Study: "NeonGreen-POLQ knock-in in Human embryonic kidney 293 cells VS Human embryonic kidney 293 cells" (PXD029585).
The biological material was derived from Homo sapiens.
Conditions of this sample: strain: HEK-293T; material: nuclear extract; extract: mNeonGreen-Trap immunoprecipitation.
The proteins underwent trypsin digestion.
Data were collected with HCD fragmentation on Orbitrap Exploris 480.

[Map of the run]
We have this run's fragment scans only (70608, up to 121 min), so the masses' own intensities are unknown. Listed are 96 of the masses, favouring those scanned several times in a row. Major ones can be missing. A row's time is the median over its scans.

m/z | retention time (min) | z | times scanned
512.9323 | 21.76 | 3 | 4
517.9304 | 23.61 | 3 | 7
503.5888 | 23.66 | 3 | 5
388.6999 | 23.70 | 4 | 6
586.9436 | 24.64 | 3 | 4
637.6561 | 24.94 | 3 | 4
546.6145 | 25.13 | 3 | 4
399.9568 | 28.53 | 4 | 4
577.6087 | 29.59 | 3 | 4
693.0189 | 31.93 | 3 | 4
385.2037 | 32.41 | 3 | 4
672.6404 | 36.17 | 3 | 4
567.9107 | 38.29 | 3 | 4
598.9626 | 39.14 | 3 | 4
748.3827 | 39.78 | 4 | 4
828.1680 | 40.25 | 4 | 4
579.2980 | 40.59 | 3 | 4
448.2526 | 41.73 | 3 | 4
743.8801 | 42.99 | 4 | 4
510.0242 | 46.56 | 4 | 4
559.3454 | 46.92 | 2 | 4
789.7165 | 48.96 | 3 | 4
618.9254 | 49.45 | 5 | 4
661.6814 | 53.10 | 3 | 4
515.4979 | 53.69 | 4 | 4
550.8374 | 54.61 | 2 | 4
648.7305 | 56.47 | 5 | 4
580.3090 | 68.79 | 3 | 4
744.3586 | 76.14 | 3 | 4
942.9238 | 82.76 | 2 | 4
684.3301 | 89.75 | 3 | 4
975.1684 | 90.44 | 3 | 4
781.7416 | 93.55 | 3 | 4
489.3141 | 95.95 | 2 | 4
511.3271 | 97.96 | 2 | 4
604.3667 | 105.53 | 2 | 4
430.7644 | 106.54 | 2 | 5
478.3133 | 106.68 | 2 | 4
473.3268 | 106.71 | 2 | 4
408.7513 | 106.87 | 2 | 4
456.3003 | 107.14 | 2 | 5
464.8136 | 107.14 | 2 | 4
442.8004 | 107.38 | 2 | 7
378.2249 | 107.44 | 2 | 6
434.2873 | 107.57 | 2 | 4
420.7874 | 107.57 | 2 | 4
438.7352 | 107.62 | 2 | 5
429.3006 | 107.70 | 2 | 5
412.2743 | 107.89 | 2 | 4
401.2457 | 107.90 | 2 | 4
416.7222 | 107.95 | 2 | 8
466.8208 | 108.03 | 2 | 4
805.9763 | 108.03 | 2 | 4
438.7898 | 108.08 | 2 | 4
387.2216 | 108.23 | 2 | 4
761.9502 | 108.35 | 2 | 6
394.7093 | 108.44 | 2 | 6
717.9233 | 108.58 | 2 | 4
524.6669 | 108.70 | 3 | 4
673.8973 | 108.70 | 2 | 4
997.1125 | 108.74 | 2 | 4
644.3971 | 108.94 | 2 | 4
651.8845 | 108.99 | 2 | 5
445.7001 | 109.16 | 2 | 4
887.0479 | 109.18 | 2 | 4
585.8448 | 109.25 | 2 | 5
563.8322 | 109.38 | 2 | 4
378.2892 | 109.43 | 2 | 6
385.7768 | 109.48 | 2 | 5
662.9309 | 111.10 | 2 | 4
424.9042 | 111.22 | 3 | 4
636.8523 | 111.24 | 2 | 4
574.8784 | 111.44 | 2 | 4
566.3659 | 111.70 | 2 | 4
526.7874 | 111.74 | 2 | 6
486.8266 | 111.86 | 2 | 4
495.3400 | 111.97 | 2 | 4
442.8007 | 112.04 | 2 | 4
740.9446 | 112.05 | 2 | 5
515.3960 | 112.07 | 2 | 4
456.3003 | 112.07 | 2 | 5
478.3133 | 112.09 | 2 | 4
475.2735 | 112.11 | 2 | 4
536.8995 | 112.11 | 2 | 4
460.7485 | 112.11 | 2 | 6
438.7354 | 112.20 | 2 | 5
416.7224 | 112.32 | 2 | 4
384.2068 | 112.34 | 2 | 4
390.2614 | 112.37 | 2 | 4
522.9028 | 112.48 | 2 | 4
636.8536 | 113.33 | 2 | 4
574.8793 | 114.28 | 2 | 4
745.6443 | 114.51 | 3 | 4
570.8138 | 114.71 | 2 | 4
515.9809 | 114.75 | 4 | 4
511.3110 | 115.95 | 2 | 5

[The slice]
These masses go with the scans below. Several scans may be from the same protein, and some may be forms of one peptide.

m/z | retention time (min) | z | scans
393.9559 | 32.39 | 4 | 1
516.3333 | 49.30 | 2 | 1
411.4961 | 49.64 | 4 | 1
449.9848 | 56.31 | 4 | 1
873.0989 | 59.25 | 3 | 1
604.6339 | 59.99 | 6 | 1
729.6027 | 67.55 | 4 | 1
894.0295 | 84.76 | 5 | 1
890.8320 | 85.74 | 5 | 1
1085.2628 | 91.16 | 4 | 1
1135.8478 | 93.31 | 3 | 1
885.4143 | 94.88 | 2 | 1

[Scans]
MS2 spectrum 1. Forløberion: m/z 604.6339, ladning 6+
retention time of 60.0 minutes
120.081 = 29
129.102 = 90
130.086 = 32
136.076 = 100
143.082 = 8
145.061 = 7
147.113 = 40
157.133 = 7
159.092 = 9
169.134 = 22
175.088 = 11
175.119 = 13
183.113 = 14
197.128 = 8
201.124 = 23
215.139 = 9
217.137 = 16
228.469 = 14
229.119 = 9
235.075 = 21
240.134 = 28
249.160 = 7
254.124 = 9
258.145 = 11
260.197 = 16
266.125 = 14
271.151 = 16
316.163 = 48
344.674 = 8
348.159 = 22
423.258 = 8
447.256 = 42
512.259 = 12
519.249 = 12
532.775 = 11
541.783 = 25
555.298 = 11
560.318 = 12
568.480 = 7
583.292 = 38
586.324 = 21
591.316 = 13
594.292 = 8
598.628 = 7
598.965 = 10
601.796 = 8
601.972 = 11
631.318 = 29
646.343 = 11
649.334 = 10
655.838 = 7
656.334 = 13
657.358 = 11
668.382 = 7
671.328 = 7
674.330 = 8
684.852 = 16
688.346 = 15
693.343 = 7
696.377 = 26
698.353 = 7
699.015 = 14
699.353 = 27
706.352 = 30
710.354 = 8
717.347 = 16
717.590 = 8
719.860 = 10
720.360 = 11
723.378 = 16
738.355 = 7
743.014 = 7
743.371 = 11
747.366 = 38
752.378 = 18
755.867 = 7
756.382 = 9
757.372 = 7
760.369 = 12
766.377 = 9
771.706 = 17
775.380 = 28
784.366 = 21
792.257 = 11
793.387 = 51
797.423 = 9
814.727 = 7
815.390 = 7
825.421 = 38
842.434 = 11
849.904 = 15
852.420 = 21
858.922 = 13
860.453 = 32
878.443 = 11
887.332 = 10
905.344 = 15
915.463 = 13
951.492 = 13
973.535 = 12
Best candidate: NRPGSALEKEVESMGAHLNAYSTREHTAYYIK (secure)
Peak annotations: y1-H2O at 129.102; y1-NH3 at 130.086; imm(Y) at 136.076; internal GS at 145.061; y1 at 147.113; internal EV-CO at 201.124; internal EV at 229.119; internal EK-H2O at 240.134; b2-NH3 at 254.124; internal EK at 258.145; y2 at 260.197; internal GAH at 266.125; b2 at 271.151; y3 at 423.258; b5 at 512.259; b10-H2O²⁺ at 532.775; b10²⁺ at 541.783; a6 at 555.298; b6 at 583.292; y4 at 586.324; b11²⁺ at 591.316; b17³⁺ at 598.628; b17³⁺+i at 598.965; precursor-NH3⁶⁺ at 601.796; b12²⁺ at 655.838; y16³⁺ at 656.334; y5 at 657.358; a7 at 668.382; b19³⁺ at 674.330; y11²⁺ at 684.852; b7 at 696.377; y18³⁺ at 699.015; b13²⁺ at 699.353; b21³⁺ at 752.378; b14-H2O²⁺ at 755.867; y12-H2O²⁺ at 757.372; y12²⁺ at 766.377; y20³⁺ at 771.706; b15²⁺ at 793.387; a8 at 797.423; y21³⁺ at 814.727; b8 at 825.421; y14-H2O²⁺ at 849.904; y14²⁺ at 858.922; y7-NH3 at 878.443; y15²⁺ at 915.463

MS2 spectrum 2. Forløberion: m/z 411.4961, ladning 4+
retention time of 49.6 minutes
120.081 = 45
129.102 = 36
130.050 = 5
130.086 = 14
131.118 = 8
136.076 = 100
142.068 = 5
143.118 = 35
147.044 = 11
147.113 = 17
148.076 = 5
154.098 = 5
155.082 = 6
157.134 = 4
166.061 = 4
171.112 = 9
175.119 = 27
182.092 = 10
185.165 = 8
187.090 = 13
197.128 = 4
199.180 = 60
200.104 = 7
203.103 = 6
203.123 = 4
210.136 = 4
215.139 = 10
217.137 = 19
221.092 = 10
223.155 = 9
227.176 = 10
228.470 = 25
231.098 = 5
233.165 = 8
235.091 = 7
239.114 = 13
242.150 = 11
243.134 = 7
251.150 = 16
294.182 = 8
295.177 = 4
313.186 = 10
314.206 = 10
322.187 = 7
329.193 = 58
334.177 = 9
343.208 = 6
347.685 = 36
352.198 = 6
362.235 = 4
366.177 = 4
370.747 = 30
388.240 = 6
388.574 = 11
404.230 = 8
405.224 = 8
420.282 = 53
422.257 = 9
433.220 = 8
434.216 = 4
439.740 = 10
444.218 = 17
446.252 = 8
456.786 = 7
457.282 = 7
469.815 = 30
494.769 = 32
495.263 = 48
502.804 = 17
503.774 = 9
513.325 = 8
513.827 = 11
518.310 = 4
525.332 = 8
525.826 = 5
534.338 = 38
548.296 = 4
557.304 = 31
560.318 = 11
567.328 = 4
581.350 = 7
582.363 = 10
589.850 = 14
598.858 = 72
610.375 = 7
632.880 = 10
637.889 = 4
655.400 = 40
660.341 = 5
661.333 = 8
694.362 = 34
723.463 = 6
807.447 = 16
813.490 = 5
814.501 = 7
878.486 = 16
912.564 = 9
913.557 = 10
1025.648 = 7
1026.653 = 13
Best candidate: YGIIEEVVIKRPAR (secure)
Peak annotations: imm(Y) at 136.076; y1 at 175.119; b2 at 221.092; y5²⁺ at 314.206; b3 at 334.177; y3 at 343.208; y6-NH3²⁺ at 362.235; y6²⁺ at 370.747; y7²⁺ at 420.282; y8²⁺ at 469.815; y9-H2O²⁺ at 525.332; y9-NH3²⁺ at 525.826; y9²⁺ at 534.338; y10-H2O²⁺ at 589.850; y10²⁺ at 598.858; y5-NH3 at 610.375; y11²⁺ at 655.400; y6-NH3 at 723.463
Another precursor seems to contribute: LLQALHIDGPR [z=3] - b2 at 227.176; y3 at 329.193; y4 at 444.218; y5 at 557.304; y6 at 694.362; y7 at 807.447; y8 at 878.486

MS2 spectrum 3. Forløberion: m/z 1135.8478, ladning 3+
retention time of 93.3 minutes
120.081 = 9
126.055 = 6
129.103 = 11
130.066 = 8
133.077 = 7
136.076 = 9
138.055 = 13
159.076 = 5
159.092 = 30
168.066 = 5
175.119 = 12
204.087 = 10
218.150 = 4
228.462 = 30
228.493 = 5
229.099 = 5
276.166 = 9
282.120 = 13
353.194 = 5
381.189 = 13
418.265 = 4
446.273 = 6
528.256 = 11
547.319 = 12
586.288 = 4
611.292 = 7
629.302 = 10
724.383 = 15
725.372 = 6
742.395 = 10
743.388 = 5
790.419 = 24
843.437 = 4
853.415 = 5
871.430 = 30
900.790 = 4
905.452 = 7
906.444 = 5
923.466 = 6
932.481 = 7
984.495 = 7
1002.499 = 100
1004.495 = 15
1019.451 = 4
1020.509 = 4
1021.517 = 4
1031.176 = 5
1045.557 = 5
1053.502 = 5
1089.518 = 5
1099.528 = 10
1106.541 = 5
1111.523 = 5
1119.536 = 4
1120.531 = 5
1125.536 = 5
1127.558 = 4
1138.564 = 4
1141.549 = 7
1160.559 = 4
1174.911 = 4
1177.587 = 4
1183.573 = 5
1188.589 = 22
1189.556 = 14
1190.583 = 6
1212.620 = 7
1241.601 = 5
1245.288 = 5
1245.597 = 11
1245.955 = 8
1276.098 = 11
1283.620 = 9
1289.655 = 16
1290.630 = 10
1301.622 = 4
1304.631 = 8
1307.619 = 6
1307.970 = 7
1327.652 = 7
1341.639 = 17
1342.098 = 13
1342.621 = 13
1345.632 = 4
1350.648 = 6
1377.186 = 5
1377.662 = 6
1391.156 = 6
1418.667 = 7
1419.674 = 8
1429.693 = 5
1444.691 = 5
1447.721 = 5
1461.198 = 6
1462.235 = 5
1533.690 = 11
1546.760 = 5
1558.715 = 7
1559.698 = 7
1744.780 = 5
Best candidate: SGHVFTIEPMICEGGWQDETWPDGWTAVTR (secure)
Peak annotations: imm(F) at 120.081; imm(W) at 159.092; y1 at 175.119; internal PM at 229.099; y2 at 276.166; b3 at 282.120; a4 at 353.194; b4 at 381.189; y4 at 446.273; b5 at 528.256; y5 at 547.319; b6-H2O at 611.292; b6 at 629.302; b7-H2O at 724.383; b7 at 742.395; y7 at 790.419; a8 at 843.437; b8-H2O at 853.415; b8 at 871.430; y8 at 905.452; y9-H2O at 984.495; y9 at 1002.499; b10 at 1099.528; y10 at 1188.589; b11 at 1212.620; y12 at 1418.667; y12+i at 1419.674; y13 at 1533.690; b15 at 1558.715; b16 at 1744.780

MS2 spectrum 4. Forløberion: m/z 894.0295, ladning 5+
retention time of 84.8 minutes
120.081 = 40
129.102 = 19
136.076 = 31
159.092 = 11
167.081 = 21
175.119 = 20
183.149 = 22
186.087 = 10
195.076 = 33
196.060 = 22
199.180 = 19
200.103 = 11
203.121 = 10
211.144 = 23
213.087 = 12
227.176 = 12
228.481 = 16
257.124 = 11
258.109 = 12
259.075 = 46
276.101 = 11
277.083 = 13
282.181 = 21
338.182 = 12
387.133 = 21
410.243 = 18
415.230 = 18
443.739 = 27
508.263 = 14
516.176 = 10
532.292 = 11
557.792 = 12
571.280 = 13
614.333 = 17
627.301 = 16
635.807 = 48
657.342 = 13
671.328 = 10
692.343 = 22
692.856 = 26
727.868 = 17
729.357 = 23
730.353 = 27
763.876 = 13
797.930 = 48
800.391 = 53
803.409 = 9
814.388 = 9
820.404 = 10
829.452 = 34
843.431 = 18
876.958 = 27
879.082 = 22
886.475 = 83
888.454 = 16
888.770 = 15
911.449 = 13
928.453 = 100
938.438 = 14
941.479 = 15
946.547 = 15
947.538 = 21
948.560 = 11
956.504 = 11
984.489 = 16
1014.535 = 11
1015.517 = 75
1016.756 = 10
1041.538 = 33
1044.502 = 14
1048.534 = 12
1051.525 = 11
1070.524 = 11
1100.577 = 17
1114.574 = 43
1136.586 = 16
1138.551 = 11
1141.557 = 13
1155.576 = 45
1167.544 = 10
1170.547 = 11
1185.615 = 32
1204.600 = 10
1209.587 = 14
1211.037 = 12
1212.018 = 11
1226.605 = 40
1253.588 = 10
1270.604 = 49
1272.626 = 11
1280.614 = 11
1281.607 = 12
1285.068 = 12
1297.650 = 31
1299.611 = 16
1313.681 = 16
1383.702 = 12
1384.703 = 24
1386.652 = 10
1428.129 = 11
Best candidate: EM(ox)QENDASMRDVVFNYLHATAFQGTPLAQAVEGPSENVRK (probable)
Peak annotations: imm(F) at 120.081; y1-H2O at 129.102; imm(Y) at 136.076; b2-CH4SO at 213.087; b2-H2O at 259.075; b2 at 277.083; internal PLA at 282.181; b3-H2O at 387.133; y7²⁺ at 415.230; y8²⁺ at 443.739; y9²⁺ at 508.263; b4-H2O at 516.176; y15³⁺ at 532.292; y10²⁺ at 557.792; y12²⁺ at 657.342; y13²⁺ at 692.856; y15²⁺ at 797.930; y23³⁺ at 803.409; y7 at 829.452; y17²⁺ at 876.958; y8 at 886.475; y19²⁺ at 1014.535; y9 at 1015.517; y20-NH3²⁺ at 1041.538; y29³⁺ at 1048.534; y21²⁺ at 1100.577; y10 at 1114.574; y11 at 1185.615; y23²⁺ at 1204.600; b21-H2O²⁺ at 1211.037; b22-NH3²⁺ at 1285.068; y12 at 1313.681; y13 at 1384.703; b25-NH3²⁺ at 1428.129
Another precursor seems to contribute: LLNNGDKWEAEIAANIQADYLYR [z=3] - y1 at 175.119; b2 at 227.176; y2 at 338.182; y5 at 729.357; y6 at 800.391; y7 at 928.453; b8 at 941.479; b9 at 1070.524; b10 at 1141.557; y9 at 1155.576; y10 at 1226.605; b11 at 1270.604; y11 at 1297.650

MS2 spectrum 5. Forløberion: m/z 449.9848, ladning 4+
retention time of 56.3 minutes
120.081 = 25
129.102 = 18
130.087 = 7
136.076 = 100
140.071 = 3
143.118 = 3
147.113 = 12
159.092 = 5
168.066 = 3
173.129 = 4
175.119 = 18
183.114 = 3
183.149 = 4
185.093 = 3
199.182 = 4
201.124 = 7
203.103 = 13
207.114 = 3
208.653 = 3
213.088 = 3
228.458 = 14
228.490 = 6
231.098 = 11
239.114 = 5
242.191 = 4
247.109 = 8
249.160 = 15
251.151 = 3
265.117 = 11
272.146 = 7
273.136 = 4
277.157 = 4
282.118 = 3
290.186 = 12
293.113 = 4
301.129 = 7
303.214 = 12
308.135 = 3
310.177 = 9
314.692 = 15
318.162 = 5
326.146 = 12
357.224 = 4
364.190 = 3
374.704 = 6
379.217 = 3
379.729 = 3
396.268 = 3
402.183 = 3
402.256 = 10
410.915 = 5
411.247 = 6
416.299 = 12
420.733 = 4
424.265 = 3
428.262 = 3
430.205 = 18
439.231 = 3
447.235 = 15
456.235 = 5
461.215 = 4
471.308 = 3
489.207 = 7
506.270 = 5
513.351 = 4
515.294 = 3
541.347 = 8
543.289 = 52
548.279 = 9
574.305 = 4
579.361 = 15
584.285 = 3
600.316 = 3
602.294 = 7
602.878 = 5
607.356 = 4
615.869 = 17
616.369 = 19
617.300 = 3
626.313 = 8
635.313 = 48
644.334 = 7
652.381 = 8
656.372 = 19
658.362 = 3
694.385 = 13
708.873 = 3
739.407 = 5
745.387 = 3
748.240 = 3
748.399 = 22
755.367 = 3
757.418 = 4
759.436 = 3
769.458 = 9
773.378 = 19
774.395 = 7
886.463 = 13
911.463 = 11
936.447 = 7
Best candidate: LSRADLTEYLSTHYK (secure)
Peak annotations: y1-H2O at 129.102; y1-NH3 at 130.087; imm(Y) at 136.076; y1 at 147.113; a2 at 173.129; b2-H2O at 183.114; b2 at 201.124; internal TE-CO at 203.103; internal TE-H2O at 213.088; internal TE at 231.098; internal TH at 239.114; internal YL-CO at 249.160; internal EY-CO at 265.117; b5²⁺ at 272.146; internal HY-CO at 273.136; internal YL at 277.157; internal EY at 293.113; internal HY at 301.129; internal STH-H2O at 308.135; y2 at 310.177; y5²⁺ at 318.162; internal STH at 326.146; b3 at 357.224; y6²⁺ at 374.704; b7²⁺ at 379.217; b4 at 428.262; y3-NH3 at 430.205; internal LSTH at 439.231; y3 at 447.235; y7²⁺ at 456.235; internal STHY at 489.207; a5 at 515.294; b5 at 543.289; y4 at 548.279; y5-H2O at 617.300; y5 at 635.313; b6 at 656.372; b7-H2O at 739.407; y6 at 748.399; b7 at 757.418; b8 at 886.463; y7 at 911.463

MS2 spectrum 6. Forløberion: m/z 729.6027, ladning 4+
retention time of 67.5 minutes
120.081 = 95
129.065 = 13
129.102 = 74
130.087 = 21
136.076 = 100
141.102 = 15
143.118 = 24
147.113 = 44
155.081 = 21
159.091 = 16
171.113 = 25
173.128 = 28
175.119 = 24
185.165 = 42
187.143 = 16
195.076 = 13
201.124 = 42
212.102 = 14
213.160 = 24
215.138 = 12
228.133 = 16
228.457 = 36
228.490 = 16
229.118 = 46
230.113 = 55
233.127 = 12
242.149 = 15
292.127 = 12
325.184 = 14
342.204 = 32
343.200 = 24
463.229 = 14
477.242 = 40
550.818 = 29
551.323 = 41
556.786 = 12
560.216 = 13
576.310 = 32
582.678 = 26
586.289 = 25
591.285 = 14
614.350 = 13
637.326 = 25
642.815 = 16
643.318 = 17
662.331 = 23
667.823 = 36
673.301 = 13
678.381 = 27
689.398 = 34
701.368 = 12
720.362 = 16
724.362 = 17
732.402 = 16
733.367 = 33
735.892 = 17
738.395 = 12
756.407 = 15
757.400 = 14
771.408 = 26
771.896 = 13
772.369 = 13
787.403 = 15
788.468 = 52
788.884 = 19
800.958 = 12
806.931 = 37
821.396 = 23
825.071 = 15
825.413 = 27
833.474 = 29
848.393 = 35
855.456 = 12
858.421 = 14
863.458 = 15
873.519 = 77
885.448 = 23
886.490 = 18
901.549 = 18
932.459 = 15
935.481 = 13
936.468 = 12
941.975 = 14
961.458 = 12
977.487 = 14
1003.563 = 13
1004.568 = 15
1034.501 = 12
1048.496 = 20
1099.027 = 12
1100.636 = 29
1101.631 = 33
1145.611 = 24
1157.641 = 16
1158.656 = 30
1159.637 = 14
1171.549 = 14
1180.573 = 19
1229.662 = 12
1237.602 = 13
Best candidate: TIDHVKGDSFAYIQYESLDAAQAACAK (secure)
Peak annotations: imm(F) at 120.081; y1-H2O at 129.102; y1-NH3 at 130.087; imm(Y) at 136.076; y1 at 147.113; a2 at 187.143; y2-NH3 at 201.124; b2 at 215.138; y5 at 463.229; b9²⁺ at 477.242; b11²⁺ at 586.289; y6 at 591.285; y7 at 662.331; b12²⁺ at 667.823; b13²⁺ at 724.362; y8 at 733.367; y9 at 848.393; y10 at 961.458; b18²⁺ at 1034.501; y11 at 1048.496

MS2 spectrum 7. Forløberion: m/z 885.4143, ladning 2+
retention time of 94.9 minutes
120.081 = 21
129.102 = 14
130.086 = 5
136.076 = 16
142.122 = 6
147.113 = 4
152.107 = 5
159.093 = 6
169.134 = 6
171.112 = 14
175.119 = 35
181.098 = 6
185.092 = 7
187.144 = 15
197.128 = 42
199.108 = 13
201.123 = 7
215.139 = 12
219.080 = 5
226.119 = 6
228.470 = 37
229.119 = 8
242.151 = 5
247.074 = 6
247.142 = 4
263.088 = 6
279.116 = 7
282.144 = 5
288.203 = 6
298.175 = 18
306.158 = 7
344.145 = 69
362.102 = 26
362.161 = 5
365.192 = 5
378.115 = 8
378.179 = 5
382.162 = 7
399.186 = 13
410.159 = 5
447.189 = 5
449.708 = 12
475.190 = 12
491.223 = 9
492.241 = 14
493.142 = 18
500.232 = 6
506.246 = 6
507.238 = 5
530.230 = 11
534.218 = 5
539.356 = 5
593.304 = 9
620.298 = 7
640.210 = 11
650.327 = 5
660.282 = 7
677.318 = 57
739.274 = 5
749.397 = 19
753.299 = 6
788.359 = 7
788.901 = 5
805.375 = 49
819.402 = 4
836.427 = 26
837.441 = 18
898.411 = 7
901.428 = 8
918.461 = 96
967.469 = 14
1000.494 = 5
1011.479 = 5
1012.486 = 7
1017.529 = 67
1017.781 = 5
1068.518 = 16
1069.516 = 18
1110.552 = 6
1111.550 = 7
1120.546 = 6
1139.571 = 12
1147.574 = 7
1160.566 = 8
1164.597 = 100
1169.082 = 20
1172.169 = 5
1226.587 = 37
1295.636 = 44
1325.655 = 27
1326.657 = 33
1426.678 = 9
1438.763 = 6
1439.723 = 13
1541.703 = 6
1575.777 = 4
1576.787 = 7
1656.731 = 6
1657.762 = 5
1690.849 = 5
Best candidate: IDDMMFVLQGQWMR (secure)
Peak annotations: imm(F) at 120.081; imm(W) at 159.093; y1 at 175.119; a2 at 201.123; internal DM-CO at 219.080; b2 at 229.119; internal LQ at 242.151; internal DM at 247.074; internal FV at 247.142; internal MM at 263.088; internal MF at 279.116; y2 at 306.158; b3 at 344.145; internal DDM at 362.102; internal DMM at 378.115; internal MMF at 410.159; a4 at 447.189; b4 at 475.190; y3 at 492.241; internal DDMM at 493.142; y4 at 620.298; y5 at 677.318; b6 at 753.299; y6 at 805.375; y7-NH3 at 901.428; y7 at 918.461; y8-NH3 at 1000.494; y8 at 1017.529; y9-NH3 at 1147.574; y9 at 1164.597; y10 at 1295.636; y11 at 1426.678; y12 at 1541.703; y13 at 1656.731
Another precursor seems to contribute: LTTPTYGDLNHLVSATMSGVTTCLR [z=3] - b2 at 215.139; y2 at 288.203; y5 at 593.304; y7 at 749.397; y8 at 836.427; y9 at 967.469; y10 at 1068.518; y12 at 1226.587; y13 at 1325.655

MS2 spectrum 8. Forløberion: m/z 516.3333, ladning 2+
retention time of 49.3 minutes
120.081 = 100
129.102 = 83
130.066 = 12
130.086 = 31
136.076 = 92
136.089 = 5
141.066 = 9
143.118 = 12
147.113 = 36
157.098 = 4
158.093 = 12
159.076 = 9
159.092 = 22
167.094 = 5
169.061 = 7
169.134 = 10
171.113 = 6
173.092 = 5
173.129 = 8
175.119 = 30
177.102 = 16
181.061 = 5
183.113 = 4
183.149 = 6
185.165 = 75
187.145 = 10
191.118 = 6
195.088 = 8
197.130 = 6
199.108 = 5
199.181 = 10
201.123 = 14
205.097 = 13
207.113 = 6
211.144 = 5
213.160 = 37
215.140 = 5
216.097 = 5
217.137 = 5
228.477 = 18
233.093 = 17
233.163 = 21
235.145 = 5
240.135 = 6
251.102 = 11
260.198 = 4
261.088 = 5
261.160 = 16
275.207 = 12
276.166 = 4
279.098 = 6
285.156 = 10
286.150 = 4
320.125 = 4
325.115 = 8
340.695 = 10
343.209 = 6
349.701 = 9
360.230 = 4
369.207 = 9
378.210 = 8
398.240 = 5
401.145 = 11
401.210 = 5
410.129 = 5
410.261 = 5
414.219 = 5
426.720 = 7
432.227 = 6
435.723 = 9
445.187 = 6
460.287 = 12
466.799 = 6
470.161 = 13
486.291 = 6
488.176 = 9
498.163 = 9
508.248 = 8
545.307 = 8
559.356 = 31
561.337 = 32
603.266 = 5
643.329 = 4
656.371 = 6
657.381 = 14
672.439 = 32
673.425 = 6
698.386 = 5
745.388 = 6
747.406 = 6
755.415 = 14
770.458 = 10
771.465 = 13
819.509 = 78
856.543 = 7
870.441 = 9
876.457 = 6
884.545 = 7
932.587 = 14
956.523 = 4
Best candidate: VLFLGNLKK (secure)
Peak annotations: imm(F) at 120.081; y1-H2O at 129.102; y1-NH3 at 130.086; y1 at 147.113; a2 at 185.165; b2 at 213.160; y2 at 275.207; internal LGN at 285.156; b3 at 360.230; internal LGNL at 398.240; y7²⁺ at 410.261; internal FLGN at 432.227; y8²⁺ at 466.799; y5 at 559.356; y6 at 672.439; y7 at 819.509; y8 at 932.587

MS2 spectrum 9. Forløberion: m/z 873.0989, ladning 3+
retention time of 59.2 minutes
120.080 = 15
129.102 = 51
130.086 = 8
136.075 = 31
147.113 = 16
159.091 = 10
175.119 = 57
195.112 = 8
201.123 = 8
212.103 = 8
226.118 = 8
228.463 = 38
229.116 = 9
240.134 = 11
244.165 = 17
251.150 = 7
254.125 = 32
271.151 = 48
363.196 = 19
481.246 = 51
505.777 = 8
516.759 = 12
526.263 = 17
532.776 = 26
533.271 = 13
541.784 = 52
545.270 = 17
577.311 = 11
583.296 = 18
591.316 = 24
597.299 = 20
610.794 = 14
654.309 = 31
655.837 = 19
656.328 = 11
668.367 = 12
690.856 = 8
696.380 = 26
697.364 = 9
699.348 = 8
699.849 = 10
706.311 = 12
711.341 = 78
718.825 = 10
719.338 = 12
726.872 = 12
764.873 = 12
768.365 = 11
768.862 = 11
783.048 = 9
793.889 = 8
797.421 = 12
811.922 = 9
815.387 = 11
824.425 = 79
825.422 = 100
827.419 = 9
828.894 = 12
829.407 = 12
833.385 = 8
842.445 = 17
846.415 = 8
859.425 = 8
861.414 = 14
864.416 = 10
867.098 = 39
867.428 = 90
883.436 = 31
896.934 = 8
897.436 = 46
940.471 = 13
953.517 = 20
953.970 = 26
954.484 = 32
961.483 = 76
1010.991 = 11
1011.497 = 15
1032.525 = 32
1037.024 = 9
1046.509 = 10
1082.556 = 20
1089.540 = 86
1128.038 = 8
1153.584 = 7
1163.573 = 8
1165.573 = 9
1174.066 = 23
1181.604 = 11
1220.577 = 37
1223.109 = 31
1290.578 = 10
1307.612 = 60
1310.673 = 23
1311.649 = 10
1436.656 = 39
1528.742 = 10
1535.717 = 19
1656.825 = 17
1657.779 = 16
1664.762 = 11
Against scan 1, the neutral mass is about 1005.48 Da lighter. Shared peaks include that scan's b2, b6, b7, b8, b10²⁺, b11²⁺, b12²⁺ and b13²⁺.
Best candidate: NRPGSALEKEVESMGAHLNAYSTR (secure)
Peak annotations: imm(Y) at 136.075; y1 at 175.119; internal EV-CO at 201.123; internal EV at 229.116; internal HL at 251.150; b2-NH3 at 254.125; b2 at 271.151; y3 at 363.196; y8²⁺ at 481.246; y9²⁺ at 516.759; y4 at 526.263; b10-H2O²⁺ at 532.776; b10-NH3²⁺ at 533.271; b10²⁺ at 541.784; y10²⁺ at 545.270; b6 at 583.296; b11²⁺ at 591.316; y5 at 597.299; y11²⁺ at 610.794; y12²⁺ at 654.309; b12²⁺ at 655.837; b7 at 696.380; b13²⁺ at 699.348; b13²⁺+i at 699.849; y6 at 711.341; y13²⁺ at 718.825; b14²⁺ at 764.873; y14²⁺ at 768.365; y14²⁺+i at 768.862; y22³⁺ at 783.048; a8 at 797.421; y7 at 824.425; b8 at 825.422; b16²⁺ at 828.894; precursor-H2O³⁺ at 867.098; precursor-NH3³⁺ at 867.428; y16²⁺ at 896.934; b17²⁺ at 897.436; b9 at 953.517; b18²⁺ at 953.970; y8 at 961.483; b19²⁺ at 1010.991; b19²⁺+i at 1011.497; y9 at 1032.525; b20²⁺ at 1046.509; b10 at 1082.556; y10 at 1089.540; b21²⁺ at 1128.038; y22-NH3²⁺ at 1165.573; y22²⁺ at 1174.066; y11 at 1220.577; y12-NH3 at 1290.578; y12 at 1307.612; b12 at 1310.673; y13 at 1436.656; b14 at 1528.742; y14 at 1535.717; b16 at 1656.825; y15 at 1664.762

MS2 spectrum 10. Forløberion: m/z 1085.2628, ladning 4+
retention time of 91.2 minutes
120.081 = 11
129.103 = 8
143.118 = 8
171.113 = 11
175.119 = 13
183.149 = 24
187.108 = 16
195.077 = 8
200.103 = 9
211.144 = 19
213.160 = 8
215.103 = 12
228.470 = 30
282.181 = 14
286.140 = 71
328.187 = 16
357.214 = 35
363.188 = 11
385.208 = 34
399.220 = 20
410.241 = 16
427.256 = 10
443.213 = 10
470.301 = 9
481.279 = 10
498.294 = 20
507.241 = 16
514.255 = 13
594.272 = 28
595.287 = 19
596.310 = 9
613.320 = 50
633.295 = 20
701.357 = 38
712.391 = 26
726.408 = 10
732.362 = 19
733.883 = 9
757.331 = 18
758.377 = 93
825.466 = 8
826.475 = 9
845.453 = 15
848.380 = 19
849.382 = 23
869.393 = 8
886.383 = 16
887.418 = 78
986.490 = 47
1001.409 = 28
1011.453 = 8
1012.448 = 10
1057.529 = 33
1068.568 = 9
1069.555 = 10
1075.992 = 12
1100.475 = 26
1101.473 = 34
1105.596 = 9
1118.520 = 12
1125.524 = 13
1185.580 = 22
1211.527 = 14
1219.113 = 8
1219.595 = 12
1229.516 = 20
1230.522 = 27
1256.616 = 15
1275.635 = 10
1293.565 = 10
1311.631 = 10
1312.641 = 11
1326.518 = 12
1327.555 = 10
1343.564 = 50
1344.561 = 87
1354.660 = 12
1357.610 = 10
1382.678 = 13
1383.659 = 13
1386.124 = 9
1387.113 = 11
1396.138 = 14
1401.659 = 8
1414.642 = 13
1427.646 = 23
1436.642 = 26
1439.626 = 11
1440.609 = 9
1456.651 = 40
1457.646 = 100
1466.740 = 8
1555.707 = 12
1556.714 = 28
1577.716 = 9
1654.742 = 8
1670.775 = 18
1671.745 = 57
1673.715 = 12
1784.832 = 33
Against scan 4, the neutral mass is about 128.09 Da lighter. Shifted by that mass: that scan's y7 to 701.357 (y6 here), y8 to 758.377 (y7 here), y9 to 887.418 (y8 here), y10 to 986.490 (y9 here), y11 to 1057.529 (y10 here).
Best candidate: EMQENDASM(ox)RDVVFNYLHATAFQGTPLAQAVEGPSENVR (uncertain); else EM(ox)QENDASMRDVVFNYLHATAFQGTPLAQAVEGPSENVR (outside chance)
Peak annotations for the first candidate: imm(F) at 120.081; y1 at 175.119; internal PLA at 282.181; internal PLAQ at 410.241; internal PLAQA at 481.279; y6 at 701.357; y14²⁺ at 733.883; y7 at 758.377; y8 at 887.418; y9 at 986.490; y10 at 1057.529; y11 at 1185.580; b21-NH3²⁺ at 1211.527; y12 at 1256.616; b22²⁺ at 1293.565; b23²⁺ at 1357.610; b24²⁺ at 1386.124; b25-H2O²⁺ at 1427.646; b25²⁺ at 1436.642; y14 at 1466.740
Another precursor seems to contribute: VADVLDVLNEVDEYSGSSEK [z=2] - b2 at 171.113; b3 at 286.140; y3 at 363.188; b4 at 385.208; b5 at 498.294; y5 at 507.241; y6 at 594.272; b6 at 613.320; b7 at 712.391; y7 at 757.331; b8 at 825.466; y8 at 886.383; y9 at 1001.409; y10 at 1100.475; y11 at 1229.516; y12 at 1343.564; y13 at 1456.651; y14 at 1555.707

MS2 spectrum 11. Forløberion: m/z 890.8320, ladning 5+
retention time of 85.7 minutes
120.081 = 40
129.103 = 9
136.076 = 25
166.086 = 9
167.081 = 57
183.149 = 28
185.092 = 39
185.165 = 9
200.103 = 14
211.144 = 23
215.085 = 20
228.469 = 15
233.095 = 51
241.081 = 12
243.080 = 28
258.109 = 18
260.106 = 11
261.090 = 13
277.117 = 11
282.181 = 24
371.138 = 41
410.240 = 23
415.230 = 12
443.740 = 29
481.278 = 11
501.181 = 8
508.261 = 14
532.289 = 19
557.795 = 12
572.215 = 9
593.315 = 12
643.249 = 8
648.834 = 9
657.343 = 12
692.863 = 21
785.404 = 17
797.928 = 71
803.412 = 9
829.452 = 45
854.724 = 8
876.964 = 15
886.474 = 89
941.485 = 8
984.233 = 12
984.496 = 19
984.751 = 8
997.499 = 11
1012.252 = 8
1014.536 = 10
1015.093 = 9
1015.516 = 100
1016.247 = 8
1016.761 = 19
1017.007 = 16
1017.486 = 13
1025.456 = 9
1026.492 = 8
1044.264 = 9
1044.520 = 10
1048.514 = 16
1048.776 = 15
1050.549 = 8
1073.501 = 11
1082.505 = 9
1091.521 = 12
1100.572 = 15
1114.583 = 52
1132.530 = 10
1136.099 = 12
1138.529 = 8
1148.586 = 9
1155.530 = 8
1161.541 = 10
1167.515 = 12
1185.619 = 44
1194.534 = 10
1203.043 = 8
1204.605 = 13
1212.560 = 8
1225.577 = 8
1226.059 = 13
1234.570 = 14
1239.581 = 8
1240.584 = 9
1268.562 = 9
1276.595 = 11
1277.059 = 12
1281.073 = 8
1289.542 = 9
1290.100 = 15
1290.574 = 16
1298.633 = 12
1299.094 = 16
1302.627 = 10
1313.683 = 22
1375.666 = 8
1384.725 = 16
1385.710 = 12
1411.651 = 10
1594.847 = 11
Against scan 4, this peptide measures about 15.99 Da lighter. The peaks in common include scan 4's y13²⁺, y15²⁺, y15³⁺, y17²⁺, y19²⁺, y21²⁺, y23²⁺ and y23³⁺. Moved by the same mass: that scan's b2 to 261.090.
Best candidate: EMQENDASMRDVVFNYLHATAFQGTPLAQAVEGPSENVRK (probable)
Peak annotations: imm(F) at 120.081; y1-H2O at 129.103; imm(Y) at 136.076; internal PS-H2O at 167.081; internal PL-CO at 183.149; internal PS at 185.092; internal AQ at 200.103; internal PL at 211.144; a2 at 233.095; b2-H2O at 243.080; internal QE at 258.109; internal MQ at 260.106; b2 at 261.090; internal PLA at 282.181; b3-H2O at 371.138; internal PLAQ at 410.240; y7²⁺ at 415.230; y8²⁺ at 443.740; internal PLAQA at 481.278; y9²⁺ at 508.261; y15³⁺ at 532.289; y10²⁺ at 557.795; y11²⁺ at 593.315; y12-NH3²⁺ at 648.834; y12²⁺ at 657.343; y13²⁺ at 692.863; y15²⁺ at 797.928; y23³⁺ at 803.412; y7 at 829.452; y17²⁺ at 876.964; y8 at 886.474; y9-H2O at 997.499; y19²⁺ at 1014.536; y9 at 1015.516; y21²⁺ at 1100.572; y10 at 1114.583; y22²⁺ at 1136.099; b20-H2O²⁺ at 1167.515; y11 at 1185.619; b21-H2O²⁺ at 1203.043; y23²⁺ at 1204.605; b22-NH3²⁺ at 1277.059; y12 at 1313.683; y13 at 1384.725; y15 at 1594.847

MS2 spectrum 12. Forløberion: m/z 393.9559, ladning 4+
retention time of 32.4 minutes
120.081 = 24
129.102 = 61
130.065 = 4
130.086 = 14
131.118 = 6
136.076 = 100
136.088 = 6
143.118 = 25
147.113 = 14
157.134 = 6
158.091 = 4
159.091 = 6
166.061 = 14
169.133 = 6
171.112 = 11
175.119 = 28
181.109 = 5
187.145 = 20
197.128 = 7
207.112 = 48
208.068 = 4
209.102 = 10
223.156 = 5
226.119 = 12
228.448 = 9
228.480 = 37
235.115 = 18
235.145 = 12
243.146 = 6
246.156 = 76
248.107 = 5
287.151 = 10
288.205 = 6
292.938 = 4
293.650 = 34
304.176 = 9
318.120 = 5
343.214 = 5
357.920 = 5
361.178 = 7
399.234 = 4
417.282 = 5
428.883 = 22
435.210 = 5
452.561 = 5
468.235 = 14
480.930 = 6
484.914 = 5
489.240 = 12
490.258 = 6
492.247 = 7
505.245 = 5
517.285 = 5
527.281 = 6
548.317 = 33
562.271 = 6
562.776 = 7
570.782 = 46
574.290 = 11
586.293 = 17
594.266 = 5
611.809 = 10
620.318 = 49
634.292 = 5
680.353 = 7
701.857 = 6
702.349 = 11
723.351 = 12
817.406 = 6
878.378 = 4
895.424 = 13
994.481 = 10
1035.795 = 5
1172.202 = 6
Best candidate: VAYVNFRHPQDAR (secure)
Peak annotations: imm(F) at 120.081; imm(Y) at 136.076; a2 at 143.118; y1-NH3 at 158.091; b2 at 171.112; y1 at 175.119; internal PQ at 226.119; y2 at 246.156; y5²⁺ at 293.650; internal FR at 304.176; y3 at 361.178; y11³⁺ at 468.235; y4 at 489.240; internal VNFR at 517.285; y9-NH3²⁺ at 562.271; y9-NH3²⁺+i at 562.776; y9²⁺ at 570.782; y5 at 586.293; y10-NH3²⁺ at 611.809; y10²⁺ at 620.318; y11²⁺ at 701.857; y6 at 723.351

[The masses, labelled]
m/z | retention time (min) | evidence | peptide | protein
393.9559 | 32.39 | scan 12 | VAYVNFRHPQDAR | RBM15B
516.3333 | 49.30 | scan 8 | VLFLGNLKK | CORO2A
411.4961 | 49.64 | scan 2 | YGIIEEVVIKRPAR | RBM15B
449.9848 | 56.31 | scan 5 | LSRADLTEYLSTHYK | UQCRC1
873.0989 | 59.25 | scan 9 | NRPGSALEKEVESMGAHLNAYSTR | UQCRC1
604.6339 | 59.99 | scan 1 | NRPGSALEKEVESMGAHLNAYSTREHTAYYIK | UQCRC1
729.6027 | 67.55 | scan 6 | TIDHVKGDSFAYIQYESLDAAQAACAK | RBM15B
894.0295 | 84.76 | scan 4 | EM(ox)QENDASMRDVVFNYLHATAFQGTPLAQAVEGPSENVRK | UQCRC1
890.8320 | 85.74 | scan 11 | EMQENDASMRDVVFNYLHATAFQGTPLAQAVEGPSENVRK | UQCRC1
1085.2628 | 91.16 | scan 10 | EMQENDASM(ox)RDVVFNYLHATAFQGTPLAQAVEGPSENVR (site uncertain) | UQCRC1
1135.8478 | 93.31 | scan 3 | SGHVFTIEPMICEGGWQDETWPDGWTAVTR | METAP1
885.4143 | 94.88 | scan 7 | IDDMMFVLQGQWMR | UQCRC1

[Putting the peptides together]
- Scans 1, 4, 5, 7, 9, 10 and 11: 6 peptides of Cytochrome b-c1 complex subunit 1, mitochondrial (UQCRC1, P31930). These scans cover residues 103-134, 171-225 and 365-378 of its 480 residues.
- Scans 2, 6 and 12: 3 peptides of Putative RNA-binding protein 15B (RBM15B, Q8NDT2). These scans cover residues 182-194, 360-373 and 446-472 of its 890 residues.